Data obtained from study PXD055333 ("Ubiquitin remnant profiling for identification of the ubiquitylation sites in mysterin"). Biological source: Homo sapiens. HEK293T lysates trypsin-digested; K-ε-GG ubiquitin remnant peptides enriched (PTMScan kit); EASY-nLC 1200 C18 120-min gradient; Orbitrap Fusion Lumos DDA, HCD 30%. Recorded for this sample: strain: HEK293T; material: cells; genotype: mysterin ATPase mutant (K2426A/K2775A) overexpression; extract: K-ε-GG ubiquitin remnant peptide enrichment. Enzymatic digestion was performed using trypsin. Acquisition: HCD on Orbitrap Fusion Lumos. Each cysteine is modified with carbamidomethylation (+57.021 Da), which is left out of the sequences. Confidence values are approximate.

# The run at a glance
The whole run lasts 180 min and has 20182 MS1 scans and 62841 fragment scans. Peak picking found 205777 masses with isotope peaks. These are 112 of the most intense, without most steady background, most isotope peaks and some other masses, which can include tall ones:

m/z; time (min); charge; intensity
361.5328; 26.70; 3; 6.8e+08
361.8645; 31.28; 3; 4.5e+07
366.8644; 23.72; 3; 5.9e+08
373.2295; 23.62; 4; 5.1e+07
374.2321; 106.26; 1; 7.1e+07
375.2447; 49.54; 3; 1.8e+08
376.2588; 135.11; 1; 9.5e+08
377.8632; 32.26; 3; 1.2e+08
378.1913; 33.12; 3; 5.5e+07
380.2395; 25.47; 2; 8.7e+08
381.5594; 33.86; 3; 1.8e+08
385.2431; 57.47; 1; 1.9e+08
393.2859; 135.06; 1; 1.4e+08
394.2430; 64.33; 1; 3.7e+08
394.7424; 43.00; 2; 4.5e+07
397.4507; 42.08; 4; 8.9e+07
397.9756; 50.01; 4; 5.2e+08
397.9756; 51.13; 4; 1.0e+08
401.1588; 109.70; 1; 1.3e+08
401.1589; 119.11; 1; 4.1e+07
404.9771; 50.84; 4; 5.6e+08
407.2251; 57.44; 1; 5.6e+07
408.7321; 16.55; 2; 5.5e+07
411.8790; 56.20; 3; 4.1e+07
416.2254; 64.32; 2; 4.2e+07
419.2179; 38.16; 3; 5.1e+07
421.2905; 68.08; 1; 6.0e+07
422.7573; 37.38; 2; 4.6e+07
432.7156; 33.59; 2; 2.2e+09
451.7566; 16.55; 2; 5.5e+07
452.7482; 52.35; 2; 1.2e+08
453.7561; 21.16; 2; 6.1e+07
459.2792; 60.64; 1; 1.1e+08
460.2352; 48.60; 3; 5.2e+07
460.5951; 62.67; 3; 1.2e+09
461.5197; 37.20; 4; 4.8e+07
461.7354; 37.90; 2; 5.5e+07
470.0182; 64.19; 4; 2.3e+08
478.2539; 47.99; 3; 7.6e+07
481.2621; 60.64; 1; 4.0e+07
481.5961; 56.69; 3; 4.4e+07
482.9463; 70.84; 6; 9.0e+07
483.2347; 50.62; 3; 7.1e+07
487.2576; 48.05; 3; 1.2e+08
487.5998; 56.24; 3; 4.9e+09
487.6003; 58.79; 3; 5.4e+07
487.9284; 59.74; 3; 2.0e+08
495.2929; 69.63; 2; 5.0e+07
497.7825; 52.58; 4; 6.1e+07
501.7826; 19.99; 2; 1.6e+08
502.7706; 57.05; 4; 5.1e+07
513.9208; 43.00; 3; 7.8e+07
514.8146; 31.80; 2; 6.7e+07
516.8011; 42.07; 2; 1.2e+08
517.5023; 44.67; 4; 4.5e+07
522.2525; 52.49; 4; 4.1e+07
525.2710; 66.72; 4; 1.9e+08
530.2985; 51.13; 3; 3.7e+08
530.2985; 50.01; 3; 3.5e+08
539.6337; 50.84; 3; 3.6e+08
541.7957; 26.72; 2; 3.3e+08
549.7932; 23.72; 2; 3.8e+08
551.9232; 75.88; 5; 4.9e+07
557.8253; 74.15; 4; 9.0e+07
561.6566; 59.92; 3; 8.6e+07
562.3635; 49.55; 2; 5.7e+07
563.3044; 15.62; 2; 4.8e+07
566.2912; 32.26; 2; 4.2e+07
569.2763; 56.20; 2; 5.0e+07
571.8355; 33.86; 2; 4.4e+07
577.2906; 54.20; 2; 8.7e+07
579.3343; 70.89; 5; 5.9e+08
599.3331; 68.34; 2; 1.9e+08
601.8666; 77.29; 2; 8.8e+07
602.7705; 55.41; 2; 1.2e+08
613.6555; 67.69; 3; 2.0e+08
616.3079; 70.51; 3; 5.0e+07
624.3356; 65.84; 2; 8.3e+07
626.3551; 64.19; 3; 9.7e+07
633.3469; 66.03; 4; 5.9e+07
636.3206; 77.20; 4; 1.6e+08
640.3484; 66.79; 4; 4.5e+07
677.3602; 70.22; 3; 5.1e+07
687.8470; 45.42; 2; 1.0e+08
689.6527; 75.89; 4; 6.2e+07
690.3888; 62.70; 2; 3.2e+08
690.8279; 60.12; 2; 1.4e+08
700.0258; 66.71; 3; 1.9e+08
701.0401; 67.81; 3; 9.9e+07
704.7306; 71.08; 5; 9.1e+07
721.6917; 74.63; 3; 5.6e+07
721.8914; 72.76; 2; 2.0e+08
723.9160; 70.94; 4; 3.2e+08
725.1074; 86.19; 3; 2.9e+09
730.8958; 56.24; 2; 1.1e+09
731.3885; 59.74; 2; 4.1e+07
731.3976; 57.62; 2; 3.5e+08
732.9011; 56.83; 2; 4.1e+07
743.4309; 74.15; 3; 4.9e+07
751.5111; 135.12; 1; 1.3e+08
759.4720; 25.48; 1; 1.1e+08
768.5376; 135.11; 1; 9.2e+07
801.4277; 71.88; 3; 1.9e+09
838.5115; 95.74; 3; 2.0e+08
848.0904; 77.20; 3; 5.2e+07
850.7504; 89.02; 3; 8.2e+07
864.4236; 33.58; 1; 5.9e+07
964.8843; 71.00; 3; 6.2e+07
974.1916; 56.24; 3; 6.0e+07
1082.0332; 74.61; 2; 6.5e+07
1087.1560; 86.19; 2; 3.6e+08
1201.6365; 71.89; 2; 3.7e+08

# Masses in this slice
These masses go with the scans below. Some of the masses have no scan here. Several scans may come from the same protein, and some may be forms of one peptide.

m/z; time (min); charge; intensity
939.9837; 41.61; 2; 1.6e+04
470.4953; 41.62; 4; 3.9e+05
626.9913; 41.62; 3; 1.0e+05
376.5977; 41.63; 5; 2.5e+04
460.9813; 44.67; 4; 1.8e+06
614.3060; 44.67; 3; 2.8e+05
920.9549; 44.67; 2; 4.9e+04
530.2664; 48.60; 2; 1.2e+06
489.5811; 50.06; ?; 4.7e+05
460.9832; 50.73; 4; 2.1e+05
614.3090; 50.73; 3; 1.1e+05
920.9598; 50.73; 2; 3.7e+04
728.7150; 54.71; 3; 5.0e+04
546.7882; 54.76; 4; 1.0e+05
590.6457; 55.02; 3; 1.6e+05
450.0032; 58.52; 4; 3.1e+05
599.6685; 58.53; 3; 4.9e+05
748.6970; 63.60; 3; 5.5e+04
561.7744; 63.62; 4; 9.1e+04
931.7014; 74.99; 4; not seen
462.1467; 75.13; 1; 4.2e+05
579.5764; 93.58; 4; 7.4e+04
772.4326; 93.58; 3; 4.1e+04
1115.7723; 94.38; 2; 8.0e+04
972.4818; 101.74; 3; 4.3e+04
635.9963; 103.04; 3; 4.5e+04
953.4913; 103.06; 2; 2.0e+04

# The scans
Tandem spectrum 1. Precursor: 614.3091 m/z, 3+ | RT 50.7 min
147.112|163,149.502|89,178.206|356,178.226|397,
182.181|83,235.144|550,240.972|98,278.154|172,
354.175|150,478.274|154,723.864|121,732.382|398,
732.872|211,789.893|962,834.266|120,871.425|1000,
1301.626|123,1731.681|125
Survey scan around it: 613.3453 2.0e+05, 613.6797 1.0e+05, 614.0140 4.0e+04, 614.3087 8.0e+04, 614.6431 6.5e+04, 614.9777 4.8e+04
Proposed peptide: VYDERK[+114.0429]EESISLMK
How sure: 90%
From: Structural maintenance of chromosomes protein 3 (SMC3, Q9UQE7)
Interpreted peaks: 147.112 is y1 | 278.154 is y2 | 478.274 is y4 | 732.382 is y11²⁺ | 789.893 is y12²⁺ | 871.425 is y13²⁺ | 723.864 is y11-NH3²⁺ | 235.144 is a2

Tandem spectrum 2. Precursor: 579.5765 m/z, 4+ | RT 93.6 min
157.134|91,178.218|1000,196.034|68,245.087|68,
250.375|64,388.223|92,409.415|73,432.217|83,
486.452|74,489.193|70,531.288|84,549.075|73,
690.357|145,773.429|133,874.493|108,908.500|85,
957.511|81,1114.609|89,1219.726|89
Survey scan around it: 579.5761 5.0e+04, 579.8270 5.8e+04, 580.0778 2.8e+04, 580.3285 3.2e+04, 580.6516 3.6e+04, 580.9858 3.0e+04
Proposed peptide: AIGPHDVLATLLNNLK[+114.0429]VQER
How sure: 90%
From: Splicing factor 3B subunit 1 (SF3B1, O75533)
Interpreted peaks: 432.217 is y3 | 531.288 is y4 | 773.429 is y5 | 1114.609 is y8 | 690.357 is b7 | 874.493 is b9 | 957.511 is b10-H2O | 157.134 is a2

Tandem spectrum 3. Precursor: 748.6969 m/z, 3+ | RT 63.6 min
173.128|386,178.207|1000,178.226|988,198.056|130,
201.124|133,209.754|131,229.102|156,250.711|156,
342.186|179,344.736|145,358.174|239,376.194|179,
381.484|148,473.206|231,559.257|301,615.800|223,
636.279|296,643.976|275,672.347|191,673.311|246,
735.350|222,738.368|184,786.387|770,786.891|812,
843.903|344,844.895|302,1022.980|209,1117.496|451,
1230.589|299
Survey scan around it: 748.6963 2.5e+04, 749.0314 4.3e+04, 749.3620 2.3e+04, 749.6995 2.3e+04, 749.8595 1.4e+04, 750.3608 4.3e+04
Proposed peptide: SLDK[+114.0429]DPMLLSGTHVMEGSGR
How sure: 90%
From: Plasma membrane calcium-transporting ATPase 4 (ATP2B4, P23634)
Interpreted peaks: 376.194 is y4 | 636.279 is y6 | 735.350 is y7 | 1117.496 is y11 | 559.257 is y11²⁺ | 1230.589 is y12 | 615.800 is y12²⁺ | 672.347 is y13²⁺ | 786.387 is y15²⁺ | 843.903 is y16²⁺ | 201.124 is b2 | 673.311 is b5 | 173.128 is a2 | 229.102 is int PM | 342.186 is int PML | 358.174 is int DK[+114.0429] | 786.891 is y15²⁺ 13C

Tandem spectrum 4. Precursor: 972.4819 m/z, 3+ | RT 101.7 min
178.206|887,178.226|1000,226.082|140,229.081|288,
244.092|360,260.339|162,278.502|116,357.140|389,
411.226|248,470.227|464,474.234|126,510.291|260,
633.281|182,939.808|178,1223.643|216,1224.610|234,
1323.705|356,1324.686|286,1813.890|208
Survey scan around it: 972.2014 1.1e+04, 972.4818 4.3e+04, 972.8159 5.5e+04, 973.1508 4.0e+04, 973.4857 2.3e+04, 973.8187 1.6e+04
Proposed peptide: [+42.0106]-ADQLYLENIDEFVTDQNK[+114.0429]IVTYK
How sure: 90%
From: DNA polymerase delta subunit 3 (POLD3, Q15054)
Interpreted peaks: 411.226 is y3 | 510.291 is y4 | 1323.705 is y10 | 1813.890 is y14 | 229.081 is b2 | 357.140 is b3 | 470.227 is b4 | 633.281 is b5

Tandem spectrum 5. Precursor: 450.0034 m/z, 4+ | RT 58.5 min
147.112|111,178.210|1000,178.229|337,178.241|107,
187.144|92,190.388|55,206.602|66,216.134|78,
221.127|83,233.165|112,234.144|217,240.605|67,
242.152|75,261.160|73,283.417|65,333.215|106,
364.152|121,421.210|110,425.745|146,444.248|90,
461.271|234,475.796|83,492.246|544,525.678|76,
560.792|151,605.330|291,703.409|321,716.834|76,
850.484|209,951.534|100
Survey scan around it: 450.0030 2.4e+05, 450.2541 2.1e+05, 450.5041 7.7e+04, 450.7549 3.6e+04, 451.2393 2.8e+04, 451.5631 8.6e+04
Proposed peptide: KYEAIQLTFK[+114.0429]QVSK
How sure: 99%
From: Structural maintenance of chromosomes protein 3 (SMC3, Q9UQE7)
Interpreted peaks: 147.112 is y1 | 234.144 is y2 | 333.215 is y3 | 461.271 is y4 | 703.409 is y5 | 850.484 is y6 | 425.745 is y6²⁺ | 951.534 is y7 | 421.210 is b3 | 492.246 is b4 | 605.330 is b5 | 216.134 is y2-H2O | 444.248 is y4-NH3 | 242.152 is int IQ | 364.152 is int YEA

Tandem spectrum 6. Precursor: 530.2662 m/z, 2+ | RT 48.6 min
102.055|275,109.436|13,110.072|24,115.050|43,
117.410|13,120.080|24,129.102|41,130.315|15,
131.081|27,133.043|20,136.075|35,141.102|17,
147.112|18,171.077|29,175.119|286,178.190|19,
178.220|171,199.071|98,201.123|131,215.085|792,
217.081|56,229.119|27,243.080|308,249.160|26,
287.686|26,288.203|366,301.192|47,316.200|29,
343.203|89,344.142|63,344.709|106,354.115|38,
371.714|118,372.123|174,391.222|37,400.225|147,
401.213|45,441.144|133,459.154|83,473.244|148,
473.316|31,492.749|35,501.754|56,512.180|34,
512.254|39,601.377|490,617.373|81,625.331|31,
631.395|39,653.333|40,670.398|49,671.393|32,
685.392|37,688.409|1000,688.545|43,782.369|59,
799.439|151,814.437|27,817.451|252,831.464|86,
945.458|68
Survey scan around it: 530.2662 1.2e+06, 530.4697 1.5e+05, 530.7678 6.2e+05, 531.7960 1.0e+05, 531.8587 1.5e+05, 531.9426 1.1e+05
Proposed peptide: [-17.0265]-QMEGSRLQK
How sure: 45%
Runners-up: something unlisted (confidence 55%)
From: Dynein axonemal heavy chain 14 (DNAH14, Q0VDD8), if the peptide is right
Interpreted peaks: 147.112 is y1 | 631.395 is y5 | 316.200 is y5²⁺ | 688.409 is y6 | 344.709 is y6²⁺ | 817.451 is y7 | 243.080 is b2 | 372.123 is b3 | 129.102 is y1-H2O | 670.398 is y6-H2O | 799.439 is y7-H2O | 400.225 is y7-H2O²⁺ | 354.115 is b3-H2O | 215.085 is a2 | 102.055 is immonium E

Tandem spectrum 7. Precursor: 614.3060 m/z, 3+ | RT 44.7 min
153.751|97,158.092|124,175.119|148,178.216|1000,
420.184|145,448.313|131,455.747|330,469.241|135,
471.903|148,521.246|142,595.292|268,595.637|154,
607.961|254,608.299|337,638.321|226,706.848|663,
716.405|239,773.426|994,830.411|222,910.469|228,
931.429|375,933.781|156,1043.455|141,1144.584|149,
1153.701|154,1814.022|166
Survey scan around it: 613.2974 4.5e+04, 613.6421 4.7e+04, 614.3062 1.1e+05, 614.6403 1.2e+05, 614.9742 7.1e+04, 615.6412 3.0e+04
Proposed peptide: K[+114.0429]WHMAYHGSNVAAVR
How sure: 99%
From: Neuralized-like protein 4 (NEURL4, Q96JN8)
Interpreted peaks: 175.119 is y1 | 716.405 is y7 | 773.426 is y8 | 455.747 is y9²⁺ | 1144.584 is y11 | 638.321 is y12²⁺ | 706.848 is y13²⁺ | 931.429 is b6 | 158.092 is y1-NH3 | 608.299 is parent-H2O³⁺

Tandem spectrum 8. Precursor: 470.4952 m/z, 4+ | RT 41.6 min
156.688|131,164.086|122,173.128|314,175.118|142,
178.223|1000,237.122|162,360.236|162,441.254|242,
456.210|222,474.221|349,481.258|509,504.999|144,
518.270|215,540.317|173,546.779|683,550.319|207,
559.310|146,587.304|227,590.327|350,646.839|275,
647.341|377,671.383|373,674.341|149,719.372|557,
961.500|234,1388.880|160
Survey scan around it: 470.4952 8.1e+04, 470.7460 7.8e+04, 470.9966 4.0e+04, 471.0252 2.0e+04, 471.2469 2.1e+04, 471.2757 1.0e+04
Proposed peptide: KEESISLMK[+114.0429]ETEGKR
How sure: 99%
From: Structural maintenance of chromosomes protein 3 (SMC3, Q9UQE7)
Interpreted peaks: 175.118 is y1 | 360.236 is y3 | 590.327 is y5 | 719.372 is y6 | 961.500 is y7 | 481.258 is y7²⁺ | 546.779 is y8²⁺ | 646.839 is y10²⁺ | 474.221 is b4 | 587.304 is b5 | 674.341 is b6 | 456.210 is b4-H2O | 559.310 is a5 | 647.341 is y10²⁺ 13C

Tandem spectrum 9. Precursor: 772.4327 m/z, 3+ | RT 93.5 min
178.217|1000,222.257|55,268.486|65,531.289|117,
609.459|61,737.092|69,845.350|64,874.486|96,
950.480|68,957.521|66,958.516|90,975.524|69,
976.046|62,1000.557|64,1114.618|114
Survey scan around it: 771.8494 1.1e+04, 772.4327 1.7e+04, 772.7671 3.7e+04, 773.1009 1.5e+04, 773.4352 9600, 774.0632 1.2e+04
Same neutral mass as scan 2, at another charge and at about the same time. Recurring here: that scan's b9, y4 and y8.
Proposed peptide: AIGPHDVLATLLNNLK[+114.0429]VQER
How sure: 90%
From: Splicing factor 3B subunit 1 (SF3B1, O75533)
Interpreted peaks: 531.289 is y4 | 1000.557 is y7 | 1114.618 is y8 | 874.486 is b9 | 975.524 is b10 | 957.521 is b10-H2O

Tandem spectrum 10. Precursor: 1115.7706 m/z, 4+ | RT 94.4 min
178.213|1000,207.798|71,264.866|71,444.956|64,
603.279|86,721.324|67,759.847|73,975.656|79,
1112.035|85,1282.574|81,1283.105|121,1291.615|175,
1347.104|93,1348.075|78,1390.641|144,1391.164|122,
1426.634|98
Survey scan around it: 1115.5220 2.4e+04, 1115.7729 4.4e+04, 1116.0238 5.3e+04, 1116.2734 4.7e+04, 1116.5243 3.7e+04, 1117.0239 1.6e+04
Proposed peptide: no confident match

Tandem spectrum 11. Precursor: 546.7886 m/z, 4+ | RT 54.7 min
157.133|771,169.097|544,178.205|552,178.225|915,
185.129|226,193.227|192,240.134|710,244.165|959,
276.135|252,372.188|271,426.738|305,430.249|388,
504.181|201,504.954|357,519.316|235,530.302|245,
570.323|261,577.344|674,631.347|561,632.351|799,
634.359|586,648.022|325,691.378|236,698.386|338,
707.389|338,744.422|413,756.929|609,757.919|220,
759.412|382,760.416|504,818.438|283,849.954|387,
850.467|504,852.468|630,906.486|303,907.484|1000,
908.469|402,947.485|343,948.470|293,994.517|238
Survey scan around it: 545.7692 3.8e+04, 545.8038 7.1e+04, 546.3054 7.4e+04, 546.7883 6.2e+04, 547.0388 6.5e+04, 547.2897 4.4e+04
Proposed peptide: NEK[+114.0429]GEVEQEKLDKIWPK
How sure: 90%
From: Plasma membrane calcium-transporting ATPase 4 (ATP2B4, P23634)
Interpreted peaks: 244.165 is y2 | 430.249 is y3 | 707.389 is y11²⁺ | 756.929 is y12²⁺ | 504.954 is y12³⁺ | 849.954 is y14²⁺ | 570.323 is y9-NH3²⁺ | 634.359 is y10-NH3²⁺ | 698.386 is y11-H2O²⁺

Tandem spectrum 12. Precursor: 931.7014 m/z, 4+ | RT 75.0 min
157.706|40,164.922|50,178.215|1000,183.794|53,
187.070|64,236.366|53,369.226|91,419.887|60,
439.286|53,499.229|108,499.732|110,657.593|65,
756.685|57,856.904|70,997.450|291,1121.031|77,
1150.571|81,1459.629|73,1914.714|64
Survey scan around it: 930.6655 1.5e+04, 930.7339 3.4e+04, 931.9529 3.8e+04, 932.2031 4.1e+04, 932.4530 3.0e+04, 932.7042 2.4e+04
Proposed peptide: GELGAGTASILSCRPLK[+114.0429]GEPGVGFEEPGENCAPPR
How sure: 60%
Runners-up: something unlisted (confidence 40%)
From: Neuralized-like protein 4 (NEURL4, Q96JN8), if the peptide is right
Interpreted peaks: 369.226 is y3 | 997.450 is y9 | 499.229 is y9²⁺ | 1459.629 is y13 | 187.070 is b2 | 499.732 is y9²⁺ 13C

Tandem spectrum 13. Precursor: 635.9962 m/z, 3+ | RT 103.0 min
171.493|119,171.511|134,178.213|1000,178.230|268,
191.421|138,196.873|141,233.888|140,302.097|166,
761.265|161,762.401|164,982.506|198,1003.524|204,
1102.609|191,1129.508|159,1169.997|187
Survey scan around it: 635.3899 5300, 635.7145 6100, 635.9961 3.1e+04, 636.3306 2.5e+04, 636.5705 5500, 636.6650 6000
Proposed peptide: DGELFEIVIQK[+114.0429]MVDR
How sure: 90%
From: Neuralized-like protein 4 (NEURL4, Q96JN8)
Interpreted peaks: 762.401 is y5 | 1003.524 is y7 | 1102.609 is y8 | 302.097 is b3

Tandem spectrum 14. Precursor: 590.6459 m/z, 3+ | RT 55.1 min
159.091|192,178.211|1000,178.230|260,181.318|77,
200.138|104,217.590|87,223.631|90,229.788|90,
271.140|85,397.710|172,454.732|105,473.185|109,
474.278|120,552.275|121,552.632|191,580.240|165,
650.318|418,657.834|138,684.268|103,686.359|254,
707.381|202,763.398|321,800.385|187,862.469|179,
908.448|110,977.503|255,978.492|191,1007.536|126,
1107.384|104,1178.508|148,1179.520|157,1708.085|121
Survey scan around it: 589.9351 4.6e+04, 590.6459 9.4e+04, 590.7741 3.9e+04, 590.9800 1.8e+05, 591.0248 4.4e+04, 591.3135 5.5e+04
Proposed peptide: NK[+114.0429]VSHIDVITAEMAK
How sure: 90%
From: Structural maintenance of chromosomes protein 3 (SMC3, Q9UQE7)
Interpreted peaks: 650.318 is y6 | 763.398 is y7 | 862.469 is y8 | 977.503 is y9 | 657.834 is y12²⁺ | 707.381 is y13²⁺ | 552.632 is y14³⁺ | 908.448 is b7 | 454.732 is b7²⁺ | 1007.536 is b8 | 200.138 is y2-H2O

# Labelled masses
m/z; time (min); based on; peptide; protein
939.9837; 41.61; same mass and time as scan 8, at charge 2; KEESISLMK[+114.0429]ETEGKR; SMC3
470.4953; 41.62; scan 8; KEESISLMK[+114.0429]ETEGKR; SMC3
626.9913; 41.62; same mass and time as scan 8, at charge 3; KEESISLMK[+114.0429]ETEGKR; SMC3
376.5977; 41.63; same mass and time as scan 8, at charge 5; KEESISLMK[+114.0429]ETEGKR; SMC3
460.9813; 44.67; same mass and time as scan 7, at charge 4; K[+114.0429]WHMAYHGSNVAAVR; NEURL4
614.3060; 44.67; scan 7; K[+114.0429]WHMAYHGSNVAAVR; NEURL4
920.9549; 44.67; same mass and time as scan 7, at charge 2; K[+114.0429]WHMAYHGSNVAAVR; NEURL4
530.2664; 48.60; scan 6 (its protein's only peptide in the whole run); [-17.0265]-QMEGSRLQK (only a guess); DNAH14, if the peptide is right (rests on one peptide)
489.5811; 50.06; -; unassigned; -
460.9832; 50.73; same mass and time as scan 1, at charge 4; VYDERK[+114.0429]EESISLMK; SMC3
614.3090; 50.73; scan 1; VYDERK[+114.0429]EESISLMK; SMC3
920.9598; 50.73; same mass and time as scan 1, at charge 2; VYDERK[+114.0429]EESISLMK; SMC3
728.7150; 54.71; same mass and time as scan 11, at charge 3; NEK[+114.0429]GEVEQEKLDKIWPK; ATP2B4
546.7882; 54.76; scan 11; NEK[+114.0429]GEVEQEKLDKIWPK; ATP2B4
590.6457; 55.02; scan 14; NK[+114.0429]VSHIDVITAEMAK; SMC3
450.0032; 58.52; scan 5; KYEAIQLTFK[+114.0429]QVSK; SMC3
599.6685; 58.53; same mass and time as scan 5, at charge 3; KYEAIQLTFK[+114.0429]QVSK; SMC3
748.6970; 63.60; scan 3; SLDK[+114.0429]DPMLLSGTHVMEGSGR; ATP2B4
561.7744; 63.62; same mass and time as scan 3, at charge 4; SLDK[+114.0429]DPMLLSGTHVMEGSGR; ATP2B4
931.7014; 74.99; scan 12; GELGAGTASILSCRPLK[+114.0429]GEPGVGFEEPGENCAPPR (uncertain); NEURL4, if the peptide is right
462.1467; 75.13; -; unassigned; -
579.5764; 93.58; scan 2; AIGPHDVLATLLNNLK[+114.0429]VQER; SF3B1
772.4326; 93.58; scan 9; AIGPHDVLATLLNNLK[+114.0429]VQER; SF3B1
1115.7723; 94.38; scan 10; unassigned; -
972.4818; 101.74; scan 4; [+42.0106]-ADQLYLENIDEFVTDQNK[+114.0429]IVTYK; POLD3
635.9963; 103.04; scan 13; DGELFEIVIQK[+114.0429]MVDR; NEURL4
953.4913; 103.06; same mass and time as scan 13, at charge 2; DGELFEIVIQK[+114.0429]MVDR; NEURL4

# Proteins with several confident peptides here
- Scans 1, 5, 8 and 14: 4 peptides of Structural maintenance of chromosomes protein 3 (SMC3, Q9UQE7). These scans cover residues 167-186, 1025-1038 and 1193-1207 of its 1217 residues.
- Scans 3 and 11: 2 peptides of Plasma membrane calcium-transporting ATPase 4 (ATP2B4, P23634). These scans cover residues 249-268 and 733-749 of its 1241 residues.
- Scans 7 and 13: 2 peptides of Neuralized-like protein 4 (NEURL4, Q96JN8). These scans cover residues 758-772 and 1415-1429 of its 1562 residues. Scan 12 may belong here too.